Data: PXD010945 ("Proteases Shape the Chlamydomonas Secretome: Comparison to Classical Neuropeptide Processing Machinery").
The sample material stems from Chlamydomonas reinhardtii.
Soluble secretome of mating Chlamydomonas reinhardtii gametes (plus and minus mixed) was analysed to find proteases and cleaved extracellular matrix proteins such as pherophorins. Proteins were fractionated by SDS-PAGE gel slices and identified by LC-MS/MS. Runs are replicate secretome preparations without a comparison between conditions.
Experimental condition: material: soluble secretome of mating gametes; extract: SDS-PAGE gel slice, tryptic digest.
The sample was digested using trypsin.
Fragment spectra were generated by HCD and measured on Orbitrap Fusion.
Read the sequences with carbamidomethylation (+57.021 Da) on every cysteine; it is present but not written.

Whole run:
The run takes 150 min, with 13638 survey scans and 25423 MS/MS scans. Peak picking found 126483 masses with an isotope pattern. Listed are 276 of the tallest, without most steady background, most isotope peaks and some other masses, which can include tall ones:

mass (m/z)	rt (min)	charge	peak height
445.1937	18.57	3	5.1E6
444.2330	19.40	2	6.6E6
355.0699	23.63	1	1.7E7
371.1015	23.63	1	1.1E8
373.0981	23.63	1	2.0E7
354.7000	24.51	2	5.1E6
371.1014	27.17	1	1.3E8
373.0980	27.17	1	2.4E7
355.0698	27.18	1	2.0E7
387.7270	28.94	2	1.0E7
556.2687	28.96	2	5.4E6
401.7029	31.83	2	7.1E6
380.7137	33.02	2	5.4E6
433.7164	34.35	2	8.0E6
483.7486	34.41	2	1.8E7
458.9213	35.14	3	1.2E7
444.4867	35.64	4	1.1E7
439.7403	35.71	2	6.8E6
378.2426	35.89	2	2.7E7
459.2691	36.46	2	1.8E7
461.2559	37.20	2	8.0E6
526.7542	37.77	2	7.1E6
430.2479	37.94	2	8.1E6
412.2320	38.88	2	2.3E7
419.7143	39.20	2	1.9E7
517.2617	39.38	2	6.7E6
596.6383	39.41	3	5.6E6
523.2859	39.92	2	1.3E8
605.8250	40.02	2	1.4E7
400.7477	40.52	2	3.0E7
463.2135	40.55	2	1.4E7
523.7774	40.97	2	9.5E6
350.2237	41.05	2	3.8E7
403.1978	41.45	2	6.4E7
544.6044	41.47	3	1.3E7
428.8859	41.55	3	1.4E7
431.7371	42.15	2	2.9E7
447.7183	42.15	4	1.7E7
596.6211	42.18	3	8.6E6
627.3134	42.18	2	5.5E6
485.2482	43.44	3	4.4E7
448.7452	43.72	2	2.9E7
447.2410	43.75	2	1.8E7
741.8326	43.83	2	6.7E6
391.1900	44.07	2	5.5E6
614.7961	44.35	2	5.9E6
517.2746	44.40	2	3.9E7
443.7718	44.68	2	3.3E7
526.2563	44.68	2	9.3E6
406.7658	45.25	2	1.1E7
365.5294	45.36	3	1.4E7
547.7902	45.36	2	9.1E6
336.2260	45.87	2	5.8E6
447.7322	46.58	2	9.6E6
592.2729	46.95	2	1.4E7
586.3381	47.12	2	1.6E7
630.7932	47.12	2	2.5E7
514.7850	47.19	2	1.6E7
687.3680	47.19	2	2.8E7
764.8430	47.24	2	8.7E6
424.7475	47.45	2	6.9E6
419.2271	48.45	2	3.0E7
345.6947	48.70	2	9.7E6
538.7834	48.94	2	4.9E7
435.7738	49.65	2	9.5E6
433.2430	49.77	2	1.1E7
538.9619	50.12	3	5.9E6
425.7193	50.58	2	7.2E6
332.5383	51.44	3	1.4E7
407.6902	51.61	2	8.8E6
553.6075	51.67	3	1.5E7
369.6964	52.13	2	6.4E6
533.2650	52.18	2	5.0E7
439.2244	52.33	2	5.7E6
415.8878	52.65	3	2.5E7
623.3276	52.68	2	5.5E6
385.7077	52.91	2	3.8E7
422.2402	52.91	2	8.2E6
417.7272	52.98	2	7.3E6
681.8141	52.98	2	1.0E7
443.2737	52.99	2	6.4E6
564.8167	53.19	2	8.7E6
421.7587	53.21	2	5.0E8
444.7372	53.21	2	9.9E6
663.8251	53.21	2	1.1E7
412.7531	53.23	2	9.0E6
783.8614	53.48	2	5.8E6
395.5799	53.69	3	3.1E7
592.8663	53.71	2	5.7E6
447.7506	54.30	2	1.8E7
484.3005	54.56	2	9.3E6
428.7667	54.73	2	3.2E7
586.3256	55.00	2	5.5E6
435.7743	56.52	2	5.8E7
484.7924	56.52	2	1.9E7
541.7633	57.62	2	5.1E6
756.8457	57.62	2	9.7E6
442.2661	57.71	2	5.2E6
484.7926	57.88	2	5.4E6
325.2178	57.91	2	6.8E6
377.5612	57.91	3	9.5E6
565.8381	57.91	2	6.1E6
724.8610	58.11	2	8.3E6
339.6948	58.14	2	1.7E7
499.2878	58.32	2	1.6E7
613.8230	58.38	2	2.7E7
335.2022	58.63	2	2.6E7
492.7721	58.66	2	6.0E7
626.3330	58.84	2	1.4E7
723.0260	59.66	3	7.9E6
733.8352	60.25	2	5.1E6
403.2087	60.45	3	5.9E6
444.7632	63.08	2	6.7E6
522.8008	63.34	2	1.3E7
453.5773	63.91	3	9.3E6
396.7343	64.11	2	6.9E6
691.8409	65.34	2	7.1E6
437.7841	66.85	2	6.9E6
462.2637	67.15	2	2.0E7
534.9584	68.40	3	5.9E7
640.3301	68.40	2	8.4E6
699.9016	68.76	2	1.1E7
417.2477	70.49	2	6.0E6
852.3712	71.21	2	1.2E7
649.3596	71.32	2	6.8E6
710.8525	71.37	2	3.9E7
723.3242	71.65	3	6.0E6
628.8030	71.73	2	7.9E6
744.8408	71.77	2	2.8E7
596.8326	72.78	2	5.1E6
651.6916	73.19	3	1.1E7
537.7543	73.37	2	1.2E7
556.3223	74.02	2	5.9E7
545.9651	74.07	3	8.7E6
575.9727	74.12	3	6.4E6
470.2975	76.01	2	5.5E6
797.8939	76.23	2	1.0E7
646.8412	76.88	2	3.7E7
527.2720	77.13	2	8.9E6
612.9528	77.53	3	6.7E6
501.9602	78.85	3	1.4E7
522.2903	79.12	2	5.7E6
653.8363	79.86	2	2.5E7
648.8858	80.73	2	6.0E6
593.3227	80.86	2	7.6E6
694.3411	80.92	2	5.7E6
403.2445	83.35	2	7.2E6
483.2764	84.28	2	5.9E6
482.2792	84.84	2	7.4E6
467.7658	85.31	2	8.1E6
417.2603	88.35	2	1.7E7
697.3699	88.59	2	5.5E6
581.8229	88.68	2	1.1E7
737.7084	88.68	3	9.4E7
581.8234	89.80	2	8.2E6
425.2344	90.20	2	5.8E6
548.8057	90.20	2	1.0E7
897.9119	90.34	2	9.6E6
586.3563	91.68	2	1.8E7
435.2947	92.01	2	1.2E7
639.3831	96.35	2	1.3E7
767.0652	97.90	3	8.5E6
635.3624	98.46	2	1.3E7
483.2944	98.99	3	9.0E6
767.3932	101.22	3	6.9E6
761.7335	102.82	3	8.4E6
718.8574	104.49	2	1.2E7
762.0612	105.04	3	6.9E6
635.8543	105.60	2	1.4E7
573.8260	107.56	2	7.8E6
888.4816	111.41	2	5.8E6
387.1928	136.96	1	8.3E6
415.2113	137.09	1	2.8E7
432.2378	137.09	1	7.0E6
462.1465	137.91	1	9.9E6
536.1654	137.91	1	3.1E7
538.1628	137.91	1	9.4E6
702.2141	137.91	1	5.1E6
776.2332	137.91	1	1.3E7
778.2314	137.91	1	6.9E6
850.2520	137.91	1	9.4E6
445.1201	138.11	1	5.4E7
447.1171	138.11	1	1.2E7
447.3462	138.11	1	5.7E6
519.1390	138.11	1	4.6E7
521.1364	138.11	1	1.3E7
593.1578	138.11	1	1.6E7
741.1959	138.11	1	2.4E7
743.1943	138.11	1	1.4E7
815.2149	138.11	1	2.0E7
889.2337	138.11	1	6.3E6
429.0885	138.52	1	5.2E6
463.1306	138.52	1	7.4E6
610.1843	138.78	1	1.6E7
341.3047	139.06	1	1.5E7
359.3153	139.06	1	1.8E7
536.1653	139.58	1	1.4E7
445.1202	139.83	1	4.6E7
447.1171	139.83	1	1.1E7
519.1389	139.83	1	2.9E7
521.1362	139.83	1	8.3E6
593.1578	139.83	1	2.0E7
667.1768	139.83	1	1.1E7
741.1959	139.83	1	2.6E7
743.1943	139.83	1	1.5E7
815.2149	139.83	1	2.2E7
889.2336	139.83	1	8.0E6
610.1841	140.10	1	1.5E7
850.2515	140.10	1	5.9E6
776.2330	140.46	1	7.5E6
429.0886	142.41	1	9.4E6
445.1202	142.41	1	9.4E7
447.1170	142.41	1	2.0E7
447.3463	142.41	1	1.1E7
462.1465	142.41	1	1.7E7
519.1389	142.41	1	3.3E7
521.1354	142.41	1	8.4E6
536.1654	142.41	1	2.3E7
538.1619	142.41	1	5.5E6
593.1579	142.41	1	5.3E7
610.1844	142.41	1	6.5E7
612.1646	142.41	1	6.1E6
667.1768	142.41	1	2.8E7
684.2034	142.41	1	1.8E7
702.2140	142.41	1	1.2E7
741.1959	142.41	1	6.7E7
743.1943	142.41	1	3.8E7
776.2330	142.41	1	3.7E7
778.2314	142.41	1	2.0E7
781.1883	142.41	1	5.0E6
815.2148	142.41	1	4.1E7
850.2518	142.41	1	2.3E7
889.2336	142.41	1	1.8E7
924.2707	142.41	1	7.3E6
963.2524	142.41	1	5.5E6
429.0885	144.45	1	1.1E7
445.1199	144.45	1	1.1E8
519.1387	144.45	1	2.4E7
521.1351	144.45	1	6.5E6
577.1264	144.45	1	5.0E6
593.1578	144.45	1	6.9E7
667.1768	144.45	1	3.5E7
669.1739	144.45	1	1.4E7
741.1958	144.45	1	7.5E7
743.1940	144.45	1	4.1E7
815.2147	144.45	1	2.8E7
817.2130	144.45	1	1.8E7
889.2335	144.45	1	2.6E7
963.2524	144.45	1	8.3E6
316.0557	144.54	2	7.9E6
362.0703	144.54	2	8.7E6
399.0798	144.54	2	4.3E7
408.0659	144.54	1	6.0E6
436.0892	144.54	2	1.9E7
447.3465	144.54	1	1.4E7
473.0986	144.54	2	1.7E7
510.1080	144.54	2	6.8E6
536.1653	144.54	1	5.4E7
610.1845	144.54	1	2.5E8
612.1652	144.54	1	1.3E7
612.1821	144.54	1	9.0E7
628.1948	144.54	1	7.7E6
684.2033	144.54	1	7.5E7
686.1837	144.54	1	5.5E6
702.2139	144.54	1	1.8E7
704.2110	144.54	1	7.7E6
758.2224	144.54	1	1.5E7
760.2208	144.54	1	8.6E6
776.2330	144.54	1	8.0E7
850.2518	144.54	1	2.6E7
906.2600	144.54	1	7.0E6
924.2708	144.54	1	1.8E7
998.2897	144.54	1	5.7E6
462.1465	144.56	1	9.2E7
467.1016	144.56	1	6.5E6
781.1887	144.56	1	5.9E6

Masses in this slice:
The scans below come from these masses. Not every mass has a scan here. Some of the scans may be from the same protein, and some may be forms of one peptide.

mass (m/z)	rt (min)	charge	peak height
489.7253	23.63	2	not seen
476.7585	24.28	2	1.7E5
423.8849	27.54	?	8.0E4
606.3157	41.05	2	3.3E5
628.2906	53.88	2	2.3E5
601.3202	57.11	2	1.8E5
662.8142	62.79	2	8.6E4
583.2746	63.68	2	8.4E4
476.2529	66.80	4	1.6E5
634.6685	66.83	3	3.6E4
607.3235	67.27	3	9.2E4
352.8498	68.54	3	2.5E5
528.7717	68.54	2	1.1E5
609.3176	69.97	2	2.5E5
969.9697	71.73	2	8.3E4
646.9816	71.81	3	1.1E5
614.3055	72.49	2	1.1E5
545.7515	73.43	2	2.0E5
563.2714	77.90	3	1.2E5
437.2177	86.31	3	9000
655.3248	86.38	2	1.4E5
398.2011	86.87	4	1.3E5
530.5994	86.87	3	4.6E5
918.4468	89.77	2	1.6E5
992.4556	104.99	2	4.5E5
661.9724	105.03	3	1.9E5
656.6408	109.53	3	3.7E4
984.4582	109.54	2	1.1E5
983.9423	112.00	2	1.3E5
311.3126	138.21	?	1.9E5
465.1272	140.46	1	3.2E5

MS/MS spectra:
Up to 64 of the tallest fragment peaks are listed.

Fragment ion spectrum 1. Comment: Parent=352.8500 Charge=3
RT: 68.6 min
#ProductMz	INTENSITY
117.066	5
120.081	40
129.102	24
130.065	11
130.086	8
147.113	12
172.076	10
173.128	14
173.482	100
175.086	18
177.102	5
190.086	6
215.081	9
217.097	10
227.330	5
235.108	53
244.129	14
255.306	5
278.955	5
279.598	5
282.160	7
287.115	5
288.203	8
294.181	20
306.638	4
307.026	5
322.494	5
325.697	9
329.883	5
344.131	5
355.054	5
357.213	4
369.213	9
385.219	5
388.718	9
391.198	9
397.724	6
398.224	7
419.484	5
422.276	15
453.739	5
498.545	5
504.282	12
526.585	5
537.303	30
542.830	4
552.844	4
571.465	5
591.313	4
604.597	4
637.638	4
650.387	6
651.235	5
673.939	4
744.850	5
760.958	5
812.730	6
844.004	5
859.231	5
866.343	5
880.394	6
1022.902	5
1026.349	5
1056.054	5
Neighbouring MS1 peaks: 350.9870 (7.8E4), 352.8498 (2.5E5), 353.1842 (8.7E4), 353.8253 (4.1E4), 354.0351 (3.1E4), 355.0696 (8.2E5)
Best match: DFGSLDKFK (prob. 0.99)
What each peak is:
F immonium	120.081
y1-18	129.102
y1-17	130.086
y1	147.113
a2	235.108
y2	294.181
y5^2+	325.697
int LDK	357.213
y6^2+	369.213
y7-18^2+	388.718
int DKF	391.198
y7^2+	397.724
y3	422.276
int LDKF	504.282
y4	537.303
y5	650.387

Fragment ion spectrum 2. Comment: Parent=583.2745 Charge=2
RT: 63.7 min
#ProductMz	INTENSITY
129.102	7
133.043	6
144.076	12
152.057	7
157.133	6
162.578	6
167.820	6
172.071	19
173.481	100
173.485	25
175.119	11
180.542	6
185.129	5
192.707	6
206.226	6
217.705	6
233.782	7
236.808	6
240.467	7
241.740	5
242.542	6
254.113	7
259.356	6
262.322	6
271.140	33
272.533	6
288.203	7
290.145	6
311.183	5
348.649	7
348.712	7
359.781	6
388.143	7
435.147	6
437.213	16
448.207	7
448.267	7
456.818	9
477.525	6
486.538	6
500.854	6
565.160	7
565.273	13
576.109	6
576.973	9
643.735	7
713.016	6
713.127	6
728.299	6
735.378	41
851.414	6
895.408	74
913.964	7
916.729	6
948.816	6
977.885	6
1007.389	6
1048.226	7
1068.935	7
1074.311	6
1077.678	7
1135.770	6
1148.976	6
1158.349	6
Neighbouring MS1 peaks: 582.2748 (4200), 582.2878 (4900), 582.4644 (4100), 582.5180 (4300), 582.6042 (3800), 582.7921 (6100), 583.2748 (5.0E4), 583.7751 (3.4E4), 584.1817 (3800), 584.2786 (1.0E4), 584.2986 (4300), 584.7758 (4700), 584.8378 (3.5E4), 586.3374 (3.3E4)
Best match: NGVCGLQFDR (prob. 0.99)
What each peak is:
C(cam) immonium	133.043
a2	144.076
b2	172.071
y1	175.119
b3-17	254.113
b3	271.140
y2	290.145
y3	437.213
y7^2+	448.207
y4	565.273
y6	735.378
y7	895.408

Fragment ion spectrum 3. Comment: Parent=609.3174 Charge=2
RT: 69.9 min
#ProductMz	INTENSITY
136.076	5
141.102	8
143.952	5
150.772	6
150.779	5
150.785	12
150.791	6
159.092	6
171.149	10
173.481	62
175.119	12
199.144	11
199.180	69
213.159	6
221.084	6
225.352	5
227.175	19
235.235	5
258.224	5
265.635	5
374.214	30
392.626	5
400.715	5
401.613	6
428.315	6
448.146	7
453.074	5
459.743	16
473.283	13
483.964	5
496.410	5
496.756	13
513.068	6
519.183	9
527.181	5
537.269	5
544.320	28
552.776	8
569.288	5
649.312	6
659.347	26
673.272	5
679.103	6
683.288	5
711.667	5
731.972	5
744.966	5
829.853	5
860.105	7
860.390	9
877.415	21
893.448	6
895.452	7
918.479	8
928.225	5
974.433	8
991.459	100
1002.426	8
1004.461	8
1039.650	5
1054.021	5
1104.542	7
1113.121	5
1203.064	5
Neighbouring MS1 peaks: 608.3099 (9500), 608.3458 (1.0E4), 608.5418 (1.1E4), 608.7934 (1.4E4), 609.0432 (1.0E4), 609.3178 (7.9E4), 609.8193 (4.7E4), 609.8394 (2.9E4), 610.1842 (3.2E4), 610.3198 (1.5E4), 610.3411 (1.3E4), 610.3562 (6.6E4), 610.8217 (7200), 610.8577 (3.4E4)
Best match: LINW(diox)DAVAQR (prob. 0.90)
What each peak is:
W immonium	159.092
y1	175.119
a2	199.180
b2	227.175
y3	374.214
int NW(diox)D	448.146
y4	473.283
int NW(diox)DA	519.183
y5	544.320
y9^2+	552.776
y6	659.347
y7-17	860.390
y7	877.415
y8-17	974.433
y8	991.459
y9	1104.542

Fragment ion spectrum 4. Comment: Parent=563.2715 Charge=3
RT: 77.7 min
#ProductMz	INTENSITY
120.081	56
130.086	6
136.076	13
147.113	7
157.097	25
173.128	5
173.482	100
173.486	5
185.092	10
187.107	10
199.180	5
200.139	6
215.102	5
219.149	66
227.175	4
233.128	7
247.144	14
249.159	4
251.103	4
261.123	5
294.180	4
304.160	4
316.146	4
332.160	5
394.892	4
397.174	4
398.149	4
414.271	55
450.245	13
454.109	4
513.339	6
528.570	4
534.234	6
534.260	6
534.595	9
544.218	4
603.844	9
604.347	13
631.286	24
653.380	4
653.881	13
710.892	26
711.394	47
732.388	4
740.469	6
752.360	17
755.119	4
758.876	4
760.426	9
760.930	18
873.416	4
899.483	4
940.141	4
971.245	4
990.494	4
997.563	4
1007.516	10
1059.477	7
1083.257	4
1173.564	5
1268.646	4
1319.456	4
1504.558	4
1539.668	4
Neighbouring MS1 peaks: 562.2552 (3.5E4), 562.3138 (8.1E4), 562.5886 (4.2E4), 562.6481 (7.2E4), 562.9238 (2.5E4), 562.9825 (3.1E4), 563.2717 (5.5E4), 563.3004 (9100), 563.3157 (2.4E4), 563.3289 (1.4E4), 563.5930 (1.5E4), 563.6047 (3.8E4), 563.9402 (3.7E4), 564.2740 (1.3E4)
Best match: SPPYALDALEPHM(diox)SK (prob. 0.75)
What each peak is:
y1-17	130.086
Y immonium	136.076
y1	147.113
a2	157.097
b2	185.092
y5^2+	316.146
y3	397.174
y4	534.234
y14^3+	534.260
y14^3+ M+1	534.595
y5	631.286
y13^2+	752.360
y7	873.416
y9	1059.477

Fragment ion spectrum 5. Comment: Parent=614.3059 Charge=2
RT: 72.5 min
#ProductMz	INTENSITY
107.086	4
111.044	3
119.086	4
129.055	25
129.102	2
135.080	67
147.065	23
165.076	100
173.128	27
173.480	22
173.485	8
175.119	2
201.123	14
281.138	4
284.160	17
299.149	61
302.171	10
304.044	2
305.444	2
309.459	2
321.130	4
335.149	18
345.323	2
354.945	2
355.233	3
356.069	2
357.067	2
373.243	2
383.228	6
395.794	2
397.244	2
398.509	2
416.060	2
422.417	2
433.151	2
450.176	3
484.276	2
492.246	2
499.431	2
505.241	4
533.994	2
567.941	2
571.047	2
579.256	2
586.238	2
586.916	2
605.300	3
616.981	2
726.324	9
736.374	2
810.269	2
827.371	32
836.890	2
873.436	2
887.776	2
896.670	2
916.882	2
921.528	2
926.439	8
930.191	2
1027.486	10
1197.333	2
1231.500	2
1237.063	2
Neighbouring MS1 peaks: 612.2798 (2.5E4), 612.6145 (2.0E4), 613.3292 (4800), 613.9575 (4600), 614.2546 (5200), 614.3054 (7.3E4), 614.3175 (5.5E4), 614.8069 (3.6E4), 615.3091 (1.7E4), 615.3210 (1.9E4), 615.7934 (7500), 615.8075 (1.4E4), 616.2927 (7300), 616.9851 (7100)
Best match: SLTVTLYDCR (prob. 0.99)
What each peak is:
a2	173.128
y1	175.119
b2	201.123
b3-18	284.160
b3	302.171
y2	335.149
b4-18	383.228
y3-17	433.151
y3	450.176
b5-18	484.276
y8-18^2+	505.241
precursor-18^2+	605.300
y5	726.324
y6	827.371
y7	926.439
y8	1027.486

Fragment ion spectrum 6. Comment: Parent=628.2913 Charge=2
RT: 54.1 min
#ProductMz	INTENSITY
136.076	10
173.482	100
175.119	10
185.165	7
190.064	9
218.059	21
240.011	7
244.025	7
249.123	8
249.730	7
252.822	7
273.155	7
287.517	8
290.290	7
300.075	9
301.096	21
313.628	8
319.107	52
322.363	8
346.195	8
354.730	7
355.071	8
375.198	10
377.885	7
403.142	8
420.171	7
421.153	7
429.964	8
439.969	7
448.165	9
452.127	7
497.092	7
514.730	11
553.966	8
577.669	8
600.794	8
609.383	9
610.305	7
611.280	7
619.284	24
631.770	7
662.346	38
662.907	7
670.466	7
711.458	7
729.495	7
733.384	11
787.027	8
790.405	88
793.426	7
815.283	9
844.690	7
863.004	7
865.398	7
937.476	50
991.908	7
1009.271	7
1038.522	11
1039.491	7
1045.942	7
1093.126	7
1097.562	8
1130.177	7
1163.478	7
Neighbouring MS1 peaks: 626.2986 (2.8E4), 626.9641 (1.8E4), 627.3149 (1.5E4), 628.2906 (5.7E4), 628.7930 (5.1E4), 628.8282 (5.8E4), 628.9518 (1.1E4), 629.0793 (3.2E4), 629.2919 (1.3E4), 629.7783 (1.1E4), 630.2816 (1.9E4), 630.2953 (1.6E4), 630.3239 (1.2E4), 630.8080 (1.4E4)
Best match: CGTFGASSLAER (prob. 0.99)
What each peak is:
y1	175.119
a2	190.064
b2	218.059
int TF	249.123
b3-18	301.096
b3	319.107
y3	375.198
b4-18	448.165
precursor-18^2+	619.284
y6	662.346
y7	733.384
y8	790.405
y9	937.476
y10	1038.522

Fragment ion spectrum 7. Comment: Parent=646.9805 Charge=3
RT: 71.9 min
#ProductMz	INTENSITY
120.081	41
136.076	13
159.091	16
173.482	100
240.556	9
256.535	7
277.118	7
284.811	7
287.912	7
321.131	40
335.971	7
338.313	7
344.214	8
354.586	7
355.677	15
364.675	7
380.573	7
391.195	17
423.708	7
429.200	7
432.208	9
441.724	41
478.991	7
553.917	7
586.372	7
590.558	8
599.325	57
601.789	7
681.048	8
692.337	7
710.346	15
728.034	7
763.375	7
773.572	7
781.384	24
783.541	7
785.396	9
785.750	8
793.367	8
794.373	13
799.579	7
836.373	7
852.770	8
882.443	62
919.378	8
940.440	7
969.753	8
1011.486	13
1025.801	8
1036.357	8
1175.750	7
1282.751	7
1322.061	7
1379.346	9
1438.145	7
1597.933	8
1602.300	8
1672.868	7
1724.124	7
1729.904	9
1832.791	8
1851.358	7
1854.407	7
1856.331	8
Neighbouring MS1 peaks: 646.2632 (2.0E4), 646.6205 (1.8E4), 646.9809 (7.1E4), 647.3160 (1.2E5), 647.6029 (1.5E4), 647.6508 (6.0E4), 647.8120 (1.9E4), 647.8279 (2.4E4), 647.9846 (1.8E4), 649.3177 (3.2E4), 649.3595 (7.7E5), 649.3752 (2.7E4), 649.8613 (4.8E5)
Best match: QQDAPVAAFEPADPNNVR (prob. 0.90)
What each peak is:
F immonium	120.081
y8^2+	441.724
y5	599.325
b7-18	692.337
b7	710.346
b8-18	763.375
b8	781.384
y7	785.396
y8	882.443
y9	1011.486

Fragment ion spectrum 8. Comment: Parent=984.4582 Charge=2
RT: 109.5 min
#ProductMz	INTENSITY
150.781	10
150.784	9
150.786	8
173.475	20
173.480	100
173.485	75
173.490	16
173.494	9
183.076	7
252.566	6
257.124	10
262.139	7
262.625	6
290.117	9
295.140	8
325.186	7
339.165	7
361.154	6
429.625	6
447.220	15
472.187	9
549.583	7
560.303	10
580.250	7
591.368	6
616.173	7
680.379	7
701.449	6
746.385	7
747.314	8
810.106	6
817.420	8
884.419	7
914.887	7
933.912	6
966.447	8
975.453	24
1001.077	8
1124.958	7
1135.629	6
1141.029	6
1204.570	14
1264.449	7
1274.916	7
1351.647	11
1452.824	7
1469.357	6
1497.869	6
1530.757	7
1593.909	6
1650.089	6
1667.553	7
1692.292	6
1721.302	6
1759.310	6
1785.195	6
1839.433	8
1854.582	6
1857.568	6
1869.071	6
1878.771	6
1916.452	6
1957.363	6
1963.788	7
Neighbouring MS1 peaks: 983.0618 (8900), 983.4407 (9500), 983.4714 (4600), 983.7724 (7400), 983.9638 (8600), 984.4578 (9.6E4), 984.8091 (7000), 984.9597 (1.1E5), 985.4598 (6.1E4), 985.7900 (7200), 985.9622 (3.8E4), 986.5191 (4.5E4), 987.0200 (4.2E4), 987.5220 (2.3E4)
Best match: QAGMTQFGSGWAWLNADK (prob. 0.90)
What each peak is:
b2-17	183.076
b3	257.124
y2	262.139
y4	447.220
b5-17	472.187
y5	560.303
y6	746.385
b7-17	747.314
y7	817.420
precursor-18^2+	975.453
y11	1204.570
y12	1351.647

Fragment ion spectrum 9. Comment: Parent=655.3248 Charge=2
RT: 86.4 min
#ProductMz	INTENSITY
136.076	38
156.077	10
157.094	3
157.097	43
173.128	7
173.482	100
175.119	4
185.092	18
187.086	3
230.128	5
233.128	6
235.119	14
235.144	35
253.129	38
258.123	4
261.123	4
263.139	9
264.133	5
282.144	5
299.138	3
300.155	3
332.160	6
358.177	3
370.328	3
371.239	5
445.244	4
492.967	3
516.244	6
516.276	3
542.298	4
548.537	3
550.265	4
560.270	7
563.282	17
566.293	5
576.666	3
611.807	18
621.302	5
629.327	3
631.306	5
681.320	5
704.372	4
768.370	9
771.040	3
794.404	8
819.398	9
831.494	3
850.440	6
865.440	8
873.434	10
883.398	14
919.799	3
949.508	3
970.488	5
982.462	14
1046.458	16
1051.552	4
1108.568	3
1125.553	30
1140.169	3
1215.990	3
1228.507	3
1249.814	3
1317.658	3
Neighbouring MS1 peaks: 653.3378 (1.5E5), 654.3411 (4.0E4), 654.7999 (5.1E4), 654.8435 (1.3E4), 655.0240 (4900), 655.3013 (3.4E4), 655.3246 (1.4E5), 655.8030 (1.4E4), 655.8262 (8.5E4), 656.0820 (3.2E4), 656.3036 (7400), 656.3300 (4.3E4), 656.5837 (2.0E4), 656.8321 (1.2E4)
Best match: SPPYALDALEPH (prob. 0.99)
What each peak is:
Y immonium	136.076
y1	156.077
a2	157.097
b2	185.092
int PY-28	233.128
y2-18	235.119
y2	253.129
int PY	261.123
b3-18	264.133
b3	282.144
int ALD	300.155
y6-18^2+	332.160
int PPY	358.177
int PYAL	445.244
b5	516.244
int PPYAL	542.298
int PYALD	560.270
y10^2+	563.282
y5	566.293
y11^2+	611.807
b6	629.327
int PYALDA	631.306
y6	681.320
y7	794.404
y8	865.440
y10	1125.553

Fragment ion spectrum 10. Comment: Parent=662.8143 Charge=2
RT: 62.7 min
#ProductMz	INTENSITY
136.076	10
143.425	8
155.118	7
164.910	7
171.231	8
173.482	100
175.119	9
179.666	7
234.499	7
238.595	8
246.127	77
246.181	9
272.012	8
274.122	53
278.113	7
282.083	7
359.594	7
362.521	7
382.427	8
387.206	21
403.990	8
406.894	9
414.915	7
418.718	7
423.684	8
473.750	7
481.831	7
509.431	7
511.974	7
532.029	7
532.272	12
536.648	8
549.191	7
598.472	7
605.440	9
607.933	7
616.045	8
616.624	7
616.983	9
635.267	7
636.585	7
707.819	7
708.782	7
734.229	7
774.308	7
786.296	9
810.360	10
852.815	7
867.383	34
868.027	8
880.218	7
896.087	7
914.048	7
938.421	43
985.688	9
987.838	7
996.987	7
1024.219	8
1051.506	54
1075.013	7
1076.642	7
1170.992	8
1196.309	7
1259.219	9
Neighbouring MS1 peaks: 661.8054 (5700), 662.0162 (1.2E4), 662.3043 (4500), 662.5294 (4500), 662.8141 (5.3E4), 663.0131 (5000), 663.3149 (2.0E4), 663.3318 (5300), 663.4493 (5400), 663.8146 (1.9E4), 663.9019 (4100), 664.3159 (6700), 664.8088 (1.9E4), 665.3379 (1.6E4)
Best match: CLLAGYDNGDVK (prob. 0.99)
What each peak is:
Y immonium	136.076
a2	246.127
y2	246.181
b2	274.122
b3	387.206
y5	532.272
y7	810.360
y8	867.383
y9	938.421
y10	1051.506

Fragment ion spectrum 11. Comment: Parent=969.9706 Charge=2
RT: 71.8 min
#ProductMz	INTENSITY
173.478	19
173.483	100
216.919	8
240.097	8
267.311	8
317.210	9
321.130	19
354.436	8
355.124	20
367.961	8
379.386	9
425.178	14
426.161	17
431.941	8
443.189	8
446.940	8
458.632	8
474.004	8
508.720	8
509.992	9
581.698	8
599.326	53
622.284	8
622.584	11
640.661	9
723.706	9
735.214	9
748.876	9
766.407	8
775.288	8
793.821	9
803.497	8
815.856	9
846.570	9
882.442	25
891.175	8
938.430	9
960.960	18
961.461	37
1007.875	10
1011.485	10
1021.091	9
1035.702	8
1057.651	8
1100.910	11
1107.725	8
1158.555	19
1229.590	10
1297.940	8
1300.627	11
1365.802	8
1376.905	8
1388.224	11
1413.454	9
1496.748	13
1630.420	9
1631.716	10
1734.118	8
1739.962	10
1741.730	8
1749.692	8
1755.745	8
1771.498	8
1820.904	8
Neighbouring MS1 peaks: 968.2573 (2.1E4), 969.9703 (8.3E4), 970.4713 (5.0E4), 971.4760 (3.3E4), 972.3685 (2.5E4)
Same neutral mass as scan 7, in a different charge state and at about the same time. The peaks in common include scan 7's y5, y8 and y9.
Best match: QQDAPVAAFEPADPNNVR (prob. 0.90)
What each peak is:
b2-17	240.097
b3-17	355.124
b4-18	425.178
b4-17	426.161
b4	443.189
y5	599.326
b6-17	622.284
y14^2+	748.876
y8	882.442
precursor-18^2+	960.960
precursor-17^2+	961.461
y9	1011.485
y10	1158.555
y11	1229.590
y12	1300.627
y14	1496.748

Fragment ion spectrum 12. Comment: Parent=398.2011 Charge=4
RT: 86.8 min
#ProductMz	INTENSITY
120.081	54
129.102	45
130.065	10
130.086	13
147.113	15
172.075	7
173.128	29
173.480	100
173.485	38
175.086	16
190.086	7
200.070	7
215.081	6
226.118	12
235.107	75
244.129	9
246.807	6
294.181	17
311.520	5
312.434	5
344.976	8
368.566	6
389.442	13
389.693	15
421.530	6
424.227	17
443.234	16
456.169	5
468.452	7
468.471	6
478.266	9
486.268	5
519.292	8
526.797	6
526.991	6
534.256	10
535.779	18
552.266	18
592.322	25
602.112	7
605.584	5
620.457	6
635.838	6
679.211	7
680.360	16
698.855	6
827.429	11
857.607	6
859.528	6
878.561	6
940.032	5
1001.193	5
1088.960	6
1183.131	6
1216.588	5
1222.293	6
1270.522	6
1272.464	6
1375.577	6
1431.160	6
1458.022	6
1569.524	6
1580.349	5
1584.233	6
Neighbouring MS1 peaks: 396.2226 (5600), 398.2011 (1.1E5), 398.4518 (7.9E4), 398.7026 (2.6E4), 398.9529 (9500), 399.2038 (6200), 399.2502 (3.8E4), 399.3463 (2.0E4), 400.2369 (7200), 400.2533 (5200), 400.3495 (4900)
Compared with scan 1, the neutral mass is about 533.25 Da heavier. Recurring here: that scan's y1 and y2. Shifted by that mass, divided by the ion's charge: scan 1's y5^2+ to 592.322 (y9^2+ here), y6^2+ to 635.838 (y10^2+ here).
Best match: DFGSLDKFKEEFK (prob. 0.99)
What each peak is:
F immonium	120.081
y1-18	129.102
y1-17	130.086
y1	147.113
a2	235.107
y2	294.181
y10^3+	424.227
y11^3+	443.234
y7^2+	478.266
int DKFK	519.292
y4-18	534.256
y8^2+	535.779
y4	552.266
y9^2+	592.322
y10^2+	635.838
y5	680.360
y6	827.429

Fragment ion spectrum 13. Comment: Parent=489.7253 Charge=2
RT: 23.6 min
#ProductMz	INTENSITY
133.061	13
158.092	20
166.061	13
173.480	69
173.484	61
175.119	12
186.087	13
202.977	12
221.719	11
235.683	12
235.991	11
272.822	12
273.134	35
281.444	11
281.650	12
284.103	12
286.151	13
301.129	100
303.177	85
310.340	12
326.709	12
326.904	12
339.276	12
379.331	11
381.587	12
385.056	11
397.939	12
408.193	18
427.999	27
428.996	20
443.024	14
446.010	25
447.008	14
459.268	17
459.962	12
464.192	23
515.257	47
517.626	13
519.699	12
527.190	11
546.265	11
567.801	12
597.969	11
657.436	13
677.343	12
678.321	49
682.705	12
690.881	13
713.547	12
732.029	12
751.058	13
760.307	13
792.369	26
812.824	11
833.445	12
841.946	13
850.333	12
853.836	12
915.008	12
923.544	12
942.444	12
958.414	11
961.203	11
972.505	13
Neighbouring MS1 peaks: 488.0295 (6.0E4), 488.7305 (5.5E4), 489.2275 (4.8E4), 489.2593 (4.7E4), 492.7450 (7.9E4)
Best match: YHYPDQR (prob. 0.98)
What each peak is:
y1-17	158.092
y1	175.119
a2	273.134
y2-17	286.151
b2	301.129
y2	303.177
y6^2+	408.193
b3	464.192
y4	515.257
y5	678.321

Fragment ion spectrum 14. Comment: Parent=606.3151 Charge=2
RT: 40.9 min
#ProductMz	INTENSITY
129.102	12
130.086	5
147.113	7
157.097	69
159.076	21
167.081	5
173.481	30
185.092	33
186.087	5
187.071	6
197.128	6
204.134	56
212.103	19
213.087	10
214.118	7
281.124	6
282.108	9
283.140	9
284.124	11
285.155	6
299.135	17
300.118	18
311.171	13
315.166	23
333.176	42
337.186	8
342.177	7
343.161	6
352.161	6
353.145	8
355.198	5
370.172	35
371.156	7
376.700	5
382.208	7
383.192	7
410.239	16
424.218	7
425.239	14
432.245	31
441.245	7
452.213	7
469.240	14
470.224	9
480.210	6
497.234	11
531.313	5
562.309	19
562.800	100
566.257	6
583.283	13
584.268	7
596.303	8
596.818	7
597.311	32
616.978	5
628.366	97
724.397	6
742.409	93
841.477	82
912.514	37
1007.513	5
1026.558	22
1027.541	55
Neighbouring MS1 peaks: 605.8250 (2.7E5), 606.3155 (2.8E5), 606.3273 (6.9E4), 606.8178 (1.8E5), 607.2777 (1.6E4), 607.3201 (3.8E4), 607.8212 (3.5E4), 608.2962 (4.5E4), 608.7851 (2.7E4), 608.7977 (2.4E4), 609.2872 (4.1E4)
Best match: SPN(deam)AVNPVVEGK (prob. 0.65); SPNAVNPVVEGK via the M+1 peak (prob. 0.30)
A deamidated peptide is hard to tell from a heavier isotope of the unmodified one.
What each peak is for the first candidate:
y1-18	129.102
y1-17	130.086
y1	147.113
a2	157.097
int N(deam)A-28	159.076
b2-18	167.081
b2	185.092
int N(deam)A	187.071
int PV	197.128
y2	204.134
int NP	212.103
int PN(deam)	213.087
int VN	214.118
b3-18	282.108
int PN(deam)A	284.124
int AVN	285.155
b3	300.118
int VNP	311.171
y3-18	315.166
y3	333.176
a4	343.161
b4-18	353.145
b4	371.156
int AVNP	382.208
int PN(deam)AV	383.192
int VNPV	410.239
int PVVE	425.239
y4	432.245
b5-18	452.213
b5	470.224
int PN(deam)AVN	497.234
y5	531.313
y11^2+	562.800
b6-18	566.257
b6	584.268
precursor-18^2+	597.311
y6	628.366
y7-18	724.397
y7	742.409
y8	841.477
y9	912.514
y10	1027.541

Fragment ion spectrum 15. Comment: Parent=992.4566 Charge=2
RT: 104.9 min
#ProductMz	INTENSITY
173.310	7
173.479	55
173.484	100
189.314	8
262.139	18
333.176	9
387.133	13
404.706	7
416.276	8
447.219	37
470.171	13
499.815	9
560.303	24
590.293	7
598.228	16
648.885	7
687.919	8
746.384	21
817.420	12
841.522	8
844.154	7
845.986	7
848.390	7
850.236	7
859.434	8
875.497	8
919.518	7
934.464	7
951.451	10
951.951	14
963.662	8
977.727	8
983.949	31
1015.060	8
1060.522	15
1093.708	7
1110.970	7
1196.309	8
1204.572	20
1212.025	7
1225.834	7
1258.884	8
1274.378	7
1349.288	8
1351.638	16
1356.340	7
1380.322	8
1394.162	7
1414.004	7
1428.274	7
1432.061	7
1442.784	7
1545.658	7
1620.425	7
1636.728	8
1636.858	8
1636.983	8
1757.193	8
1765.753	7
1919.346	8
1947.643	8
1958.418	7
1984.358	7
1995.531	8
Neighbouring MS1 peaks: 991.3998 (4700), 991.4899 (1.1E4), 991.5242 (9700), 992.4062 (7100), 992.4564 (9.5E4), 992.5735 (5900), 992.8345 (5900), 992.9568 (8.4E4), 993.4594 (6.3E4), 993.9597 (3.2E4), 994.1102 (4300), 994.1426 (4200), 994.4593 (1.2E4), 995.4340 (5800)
Relative to scan 8, the neutral mass is about 16.00 Da heavier. Shared peaks include that scan's y2, y4, y5, y6, y7, y11 and y12.
Best match: QAGM(ox)TQFGSGWAWLNADK (prob. 0.99)
What each peak is:
y2	262.139
y3	333.176
b4-17	387.133
y4	447.219
y5	560.303
y6	746.384
y7	817.420
precursor-17^2+	983.949
y9	1060.522
y11	1204.572
y12	1351.638

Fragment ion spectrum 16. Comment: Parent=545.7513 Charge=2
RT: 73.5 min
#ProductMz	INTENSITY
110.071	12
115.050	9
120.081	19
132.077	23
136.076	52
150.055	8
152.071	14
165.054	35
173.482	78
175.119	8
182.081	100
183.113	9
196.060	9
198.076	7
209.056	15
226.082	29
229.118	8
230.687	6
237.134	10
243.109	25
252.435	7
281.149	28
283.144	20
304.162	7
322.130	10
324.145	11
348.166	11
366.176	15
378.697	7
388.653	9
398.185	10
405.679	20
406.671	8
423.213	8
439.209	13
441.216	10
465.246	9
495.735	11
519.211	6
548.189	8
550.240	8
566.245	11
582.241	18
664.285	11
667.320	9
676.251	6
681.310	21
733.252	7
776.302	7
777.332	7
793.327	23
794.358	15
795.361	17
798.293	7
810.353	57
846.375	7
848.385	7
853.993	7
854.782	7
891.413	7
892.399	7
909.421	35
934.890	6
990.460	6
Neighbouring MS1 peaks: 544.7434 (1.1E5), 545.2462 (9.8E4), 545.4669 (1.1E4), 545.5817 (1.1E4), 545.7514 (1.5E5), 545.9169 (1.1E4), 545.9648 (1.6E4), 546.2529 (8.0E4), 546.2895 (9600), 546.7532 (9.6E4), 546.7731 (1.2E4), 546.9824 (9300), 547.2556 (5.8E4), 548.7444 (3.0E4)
Best match: none found

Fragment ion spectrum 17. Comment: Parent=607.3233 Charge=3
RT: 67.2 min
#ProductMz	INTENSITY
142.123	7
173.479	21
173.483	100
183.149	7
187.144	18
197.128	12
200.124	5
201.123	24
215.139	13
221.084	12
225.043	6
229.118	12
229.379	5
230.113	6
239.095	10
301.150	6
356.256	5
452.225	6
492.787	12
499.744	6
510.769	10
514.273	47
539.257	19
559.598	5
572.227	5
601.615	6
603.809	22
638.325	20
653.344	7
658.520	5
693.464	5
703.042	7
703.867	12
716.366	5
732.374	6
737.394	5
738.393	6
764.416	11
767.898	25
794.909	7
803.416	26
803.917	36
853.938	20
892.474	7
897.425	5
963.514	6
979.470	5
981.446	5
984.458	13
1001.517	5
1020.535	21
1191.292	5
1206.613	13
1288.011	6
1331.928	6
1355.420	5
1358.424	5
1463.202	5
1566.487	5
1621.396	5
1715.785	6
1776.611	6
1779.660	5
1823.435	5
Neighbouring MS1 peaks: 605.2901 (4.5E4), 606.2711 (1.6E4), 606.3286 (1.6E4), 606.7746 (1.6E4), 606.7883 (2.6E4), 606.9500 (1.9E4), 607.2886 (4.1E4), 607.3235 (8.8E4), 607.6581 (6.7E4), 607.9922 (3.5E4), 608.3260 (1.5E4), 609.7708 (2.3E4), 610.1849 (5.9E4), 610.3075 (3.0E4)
Best match: ITAGATVWGAQHLPQNR (prob. 0.99)
What each peak is:
a2	187.144
b2-18	197.128
b2	215.139
int TAG	230.113
int TAGA	301.150
y9^2+	510.769
y4	514.273
y10^2+	603.809
y11^2+	653.344
y12^2+	703.867
y6	764.416
y14^2+	767.898
y15-17^2+	794.909
y15^2+	803.416
y15^2+ M+1	803.917
y16^2+	853.938
y7	892.474
y8	963.514
y9	1020.535
y10	1206.613
Probable co-eluting peptide: DLSCVVSNYR [z=2] - b2 229.118, y3 452.225, y4 539.257, y5 638.325, y6 737.394, y7 897.425, y8 984.458

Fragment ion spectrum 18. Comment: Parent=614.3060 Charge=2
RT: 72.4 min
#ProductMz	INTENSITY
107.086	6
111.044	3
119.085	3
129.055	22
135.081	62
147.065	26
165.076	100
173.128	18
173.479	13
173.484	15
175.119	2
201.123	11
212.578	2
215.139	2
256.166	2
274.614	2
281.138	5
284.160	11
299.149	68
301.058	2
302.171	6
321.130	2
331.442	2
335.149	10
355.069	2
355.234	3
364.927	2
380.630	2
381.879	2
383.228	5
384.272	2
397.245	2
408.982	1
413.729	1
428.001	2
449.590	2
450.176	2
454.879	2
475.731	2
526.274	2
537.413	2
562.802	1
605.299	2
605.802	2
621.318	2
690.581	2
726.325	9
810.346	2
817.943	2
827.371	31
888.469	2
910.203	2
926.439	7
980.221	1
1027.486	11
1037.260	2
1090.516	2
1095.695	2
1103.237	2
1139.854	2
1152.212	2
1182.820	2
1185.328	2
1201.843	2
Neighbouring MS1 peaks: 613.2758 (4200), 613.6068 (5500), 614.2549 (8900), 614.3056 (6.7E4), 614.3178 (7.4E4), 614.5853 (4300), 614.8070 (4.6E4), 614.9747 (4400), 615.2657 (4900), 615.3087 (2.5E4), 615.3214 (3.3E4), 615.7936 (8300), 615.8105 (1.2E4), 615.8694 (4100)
Same precursor as scan 5 and at about the same time. Shared peaks include scan 5's b3, y1, y2, y3, y5, y6, y7 and y8.
Best match: SLTVTLYDCR (prob. 0.99)
What each peak is:
a2	173.128
y1	175.119
b2	201.123
b3-18	284.160
b3	302.171
y2	335.149
b4-18	383.228
y3	450.176
precursor-18^2+	605.299
precursor-18^2+ M+1	605.802
y5	726.325
y6-17	810.346
y6	827.371
y7	926.439
y8	1027.486

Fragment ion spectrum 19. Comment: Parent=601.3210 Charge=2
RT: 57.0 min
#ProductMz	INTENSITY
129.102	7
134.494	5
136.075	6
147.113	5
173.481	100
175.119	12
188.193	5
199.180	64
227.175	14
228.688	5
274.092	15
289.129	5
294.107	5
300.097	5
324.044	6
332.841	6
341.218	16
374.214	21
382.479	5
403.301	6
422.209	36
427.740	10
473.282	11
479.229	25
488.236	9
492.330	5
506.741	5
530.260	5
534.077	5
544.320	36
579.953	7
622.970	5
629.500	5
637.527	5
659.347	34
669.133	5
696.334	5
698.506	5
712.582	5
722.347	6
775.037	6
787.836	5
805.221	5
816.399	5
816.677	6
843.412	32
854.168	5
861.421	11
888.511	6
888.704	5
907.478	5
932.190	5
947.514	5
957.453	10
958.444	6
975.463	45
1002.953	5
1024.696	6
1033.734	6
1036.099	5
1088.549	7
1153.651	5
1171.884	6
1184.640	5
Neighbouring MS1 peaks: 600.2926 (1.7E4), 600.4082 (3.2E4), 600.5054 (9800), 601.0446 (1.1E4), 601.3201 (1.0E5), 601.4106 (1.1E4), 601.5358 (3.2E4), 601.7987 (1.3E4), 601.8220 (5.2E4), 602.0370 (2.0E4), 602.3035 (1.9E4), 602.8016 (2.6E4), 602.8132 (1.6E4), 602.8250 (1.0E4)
Compared with scan 3, the neutral mass is about 15.99 Da lighter. Recurring here: scan 3's b2, y1, y3, y4, y5 and y6. Moved by the same mass: that scan's y7 to 861.421, y8 to 975.463, y9 to 1088.549.
Best match: LINW(ox)DAVAQR (prob. 0.90)
What each peak is:
y1	175.119
a2	199.180
b2	227.175
b3	341.218
y3	374.214
y7-18^2+	422.209
y4	473.282
y8-18^2+	479.229
y8^2+	488.236
y5	544.320
y6	659.347
y7-18	843.412
y7	861.421
y8-18	957.453
y8-17	958.444
y8	975.463
y9	1088.549

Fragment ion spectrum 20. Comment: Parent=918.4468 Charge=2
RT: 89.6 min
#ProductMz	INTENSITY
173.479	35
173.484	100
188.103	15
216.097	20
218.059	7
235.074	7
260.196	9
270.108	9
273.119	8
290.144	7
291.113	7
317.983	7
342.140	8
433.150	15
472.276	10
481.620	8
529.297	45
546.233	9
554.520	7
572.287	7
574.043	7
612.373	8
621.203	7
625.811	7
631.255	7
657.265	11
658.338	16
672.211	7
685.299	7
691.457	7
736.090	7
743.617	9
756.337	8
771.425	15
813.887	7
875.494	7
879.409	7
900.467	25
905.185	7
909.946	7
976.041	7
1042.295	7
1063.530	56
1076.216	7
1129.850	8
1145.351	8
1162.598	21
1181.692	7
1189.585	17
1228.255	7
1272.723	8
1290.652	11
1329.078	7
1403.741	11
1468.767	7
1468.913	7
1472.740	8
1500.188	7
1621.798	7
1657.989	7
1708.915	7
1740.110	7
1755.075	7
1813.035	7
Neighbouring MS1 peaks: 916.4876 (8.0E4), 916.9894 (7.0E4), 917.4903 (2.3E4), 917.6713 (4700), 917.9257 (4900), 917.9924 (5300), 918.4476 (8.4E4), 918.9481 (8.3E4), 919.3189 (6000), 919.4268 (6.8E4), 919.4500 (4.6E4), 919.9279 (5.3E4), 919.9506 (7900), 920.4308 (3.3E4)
Best match: NTGCLQVYELEGPDLK (prob. 0.99)
What each peak is:
a2	188.103
b2	216.097
int GC	218.059
y2	260.196
int GPD	270.108
b3	273.119
b4	433.150
y4	472.276
y5	529.297
b5	546.233
b6-17	657.265
y6	658.338
b7-17	756.337
y7	771.425
y8	900.467
y9	1063.530
y10	1162.598
y11	1290.652
y12	1403.741

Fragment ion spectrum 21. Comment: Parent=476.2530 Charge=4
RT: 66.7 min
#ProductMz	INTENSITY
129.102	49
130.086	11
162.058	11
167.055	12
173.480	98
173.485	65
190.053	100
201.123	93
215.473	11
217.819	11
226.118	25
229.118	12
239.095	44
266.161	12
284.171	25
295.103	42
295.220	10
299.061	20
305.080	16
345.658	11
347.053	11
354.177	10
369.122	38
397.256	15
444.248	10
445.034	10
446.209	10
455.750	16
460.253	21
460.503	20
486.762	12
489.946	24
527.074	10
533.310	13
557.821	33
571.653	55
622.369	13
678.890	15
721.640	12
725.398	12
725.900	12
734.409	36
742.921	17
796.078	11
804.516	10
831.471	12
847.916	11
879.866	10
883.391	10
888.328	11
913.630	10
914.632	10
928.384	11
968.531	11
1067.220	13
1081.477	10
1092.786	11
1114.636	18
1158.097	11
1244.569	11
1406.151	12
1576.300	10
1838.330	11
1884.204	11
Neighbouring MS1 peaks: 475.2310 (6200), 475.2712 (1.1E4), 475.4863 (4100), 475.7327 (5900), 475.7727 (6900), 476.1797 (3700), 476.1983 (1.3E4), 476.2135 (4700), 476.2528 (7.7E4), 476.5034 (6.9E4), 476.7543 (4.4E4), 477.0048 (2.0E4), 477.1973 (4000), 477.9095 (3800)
Best match: (ac)-M(ox)DLQNKPQILEHLHK (prob. 0.99)
What each peak is:
y1-18	129.102
y1-17	130.086
a1	162.058
b1	190.053
y2-18	266.161
y2	284.171
b2	305.080
y3	397.256
precursor-64^4+	460.253
precursor-64^4+ M+1	460.503
y13^3+	533.310
y9^2+	557.821
y14^3+	571.653
y11^2+	678.890
y12-17^2+	734.409
y12^2+	742.921
y9	1114.636

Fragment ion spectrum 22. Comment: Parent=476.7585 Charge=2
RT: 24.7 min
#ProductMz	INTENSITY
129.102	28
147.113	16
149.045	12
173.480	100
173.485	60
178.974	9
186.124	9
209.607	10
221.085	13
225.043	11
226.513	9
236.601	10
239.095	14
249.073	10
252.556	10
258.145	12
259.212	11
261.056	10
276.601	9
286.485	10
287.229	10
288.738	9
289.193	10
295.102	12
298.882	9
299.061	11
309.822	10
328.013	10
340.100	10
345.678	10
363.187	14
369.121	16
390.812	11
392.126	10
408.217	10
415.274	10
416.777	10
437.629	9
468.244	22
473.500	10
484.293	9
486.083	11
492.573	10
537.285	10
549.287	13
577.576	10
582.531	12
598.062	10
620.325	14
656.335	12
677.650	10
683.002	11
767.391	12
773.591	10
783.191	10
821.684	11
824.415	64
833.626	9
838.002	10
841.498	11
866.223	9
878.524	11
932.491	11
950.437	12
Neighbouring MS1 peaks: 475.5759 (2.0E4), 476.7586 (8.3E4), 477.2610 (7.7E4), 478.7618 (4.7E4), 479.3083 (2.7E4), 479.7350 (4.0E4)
Best match: KGFASVSEK (prob. 0.99)
What each peak is:
y1-18	129.102
y1	147.113
b2	186.124
y2-18	258.145
y3	363.187
precursor-17^2+	468.244
y5	549.287
y6	620.325
y7	767.391
y8	824.415

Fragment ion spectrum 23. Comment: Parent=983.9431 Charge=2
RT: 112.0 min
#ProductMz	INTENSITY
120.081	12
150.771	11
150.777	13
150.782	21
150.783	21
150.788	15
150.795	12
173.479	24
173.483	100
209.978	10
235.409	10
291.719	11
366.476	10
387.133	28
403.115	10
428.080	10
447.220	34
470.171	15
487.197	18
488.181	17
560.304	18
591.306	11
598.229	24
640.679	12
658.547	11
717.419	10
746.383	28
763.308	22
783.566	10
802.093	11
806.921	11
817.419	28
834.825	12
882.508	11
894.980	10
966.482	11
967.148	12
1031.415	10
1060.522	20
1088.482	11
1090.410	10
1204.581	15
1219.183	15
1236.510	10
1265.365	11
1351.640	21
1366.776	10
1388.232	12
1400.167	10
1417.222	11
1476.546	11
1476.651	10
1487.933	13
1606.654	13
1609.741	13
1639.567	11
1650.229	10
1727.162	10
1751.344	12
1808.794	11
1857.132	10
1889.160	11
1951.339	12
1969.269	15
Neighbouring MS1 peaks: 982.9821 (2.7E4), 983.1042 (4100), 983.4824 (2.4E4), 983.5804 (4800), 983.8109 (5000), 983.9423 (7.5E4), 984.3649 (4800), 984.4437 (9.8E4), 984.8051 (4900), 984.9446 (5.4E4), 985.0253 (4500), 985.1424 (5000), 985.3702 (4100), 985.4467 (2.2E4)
Relative to scan 15, the neutral mass is about 17.03 Da lighter. The peaks in common include scan 15's y4, y5, y6, y7, y9, y11 and y12.
Best match: (pyro)-QAGM(ox)TQFGSGWAWLNADK (prob. 0.99)
What each peak is:
F immonium	120.081
b4	387.133
y4	447.220
b5-18	470.171
b5	488.181
y5	560.304
b6-18	598.229
y6	746.383
b7	763.308
y7	817.419
y9	1060.522
y11	1204.581
y12	1351.640

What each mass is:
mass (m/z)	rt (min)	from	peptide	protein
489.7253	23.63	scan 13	YHYPDQR	dnaaf10
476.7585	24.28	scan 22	KGFASVSEK	dnaaf10
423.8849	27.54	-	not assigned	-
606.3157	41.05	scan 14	SPN(deam)AVNPVVEGK (uncertain)	Superoxide dismutase (Q42683)
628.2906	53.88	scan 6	CGTFGASSLAER	dnaaf10
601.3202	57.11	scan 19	LINW(ox)DAVAQR	Superoxide dismutase (Q42683)
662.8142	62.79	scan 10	CLLAGYDNGDVK	dnaaf10
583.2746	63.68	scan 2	NGVCGLQFDR	dnaaf10
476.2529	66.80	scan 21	(ac)-M(ox)DLQNKPQILEHLHK	dnaaf10
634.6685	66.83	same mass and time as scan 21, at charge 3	(ac)-M(ox)DLQNKPQILEHLHK	dnaaf10
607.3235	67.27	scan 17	ITAGATVWGAQHLPQNR	dnaaf10
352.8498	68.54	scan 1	DFGSLDKFK	Superoxide dismutase (Q42683)
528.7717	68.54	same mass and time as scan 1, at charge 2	DFGSLDKFK	Superoxide dismutase (Q42683)
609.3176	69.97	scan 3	LINW(diox)DAVAQR	Superoxide dismutase (Q42683)
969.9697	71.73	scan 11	QQDAPVAAFEPADPNNVR	dnaaf10
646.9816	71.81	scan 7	QQDAPVAAFEPADPNNVR	dnaaf10
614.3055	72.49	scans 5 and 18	SLTVTLYDCR	dnaaf10
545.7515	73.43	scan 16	not assigned	-
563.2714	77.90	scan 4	SPPYALDALEPHM(diox)SK (uncertain)	Superoxide dismutase (Q42683), if the peptide is right
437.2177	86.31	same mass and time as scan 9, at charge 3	SPPYALDALEPH	Superoxide dismutase (Q42683)
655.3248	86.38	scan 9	SPPYALDALEPH	Superoxide dismutase (Q42683)
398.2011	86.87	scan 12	DFGSLDKFKEEFK	Superoxide dismutase (Q42683)
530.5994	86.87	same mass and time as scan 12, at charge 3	DFGSLDKFKEEFK	Superoxide dismutase (Q42683)
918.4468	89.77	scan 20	NTGCLQVYELEGPDLK	dnaaf10
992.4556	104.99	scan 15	QAGM(ox)TQFGSGWAWLNADK	Superoxide dismutase (Q42683)
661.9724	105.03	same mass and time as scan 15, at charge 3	QAGM(ox)TQFGSGWAWLNADK	Superoxide dismutase (Q42683)
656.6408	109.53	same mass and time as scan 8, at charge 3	QAGMTQFGSGWAWLNADK	Superoxide dismutase (Q42683)
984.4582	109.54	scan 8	QAGMTQFGSGWAWLNADK	Superoxide dismutase (Q42683)
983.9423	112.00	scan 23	(pyro)-QAGM(ox)TQFGSGWAWLNADK	Superoxide dismutase (Q42683)
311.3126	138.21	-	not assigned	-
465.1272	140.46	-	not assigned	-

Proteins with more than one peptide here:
- Scans 1, 3, 8, 9, 12, 14, 15, 19 and 23: 6 peptides of Superoxide dismutase (Q42683). These scans cover residues 39-50, 137-167, 176-187 and 219-228 of its 234 residues. Scan 4 may belong here too.
- Scans 2, 5, 6, 7, 10, 11, 13, 17, 18, 20, 21 and 22: 10 peptides of Dynein axonemal assembly factor 10 (dnaaf10, A8J3F6). These scans cover residues 1-25, 42-57, 70-81, 148-165, 182-193, 210-219, 248-273 and 290-296 of its 358 residues.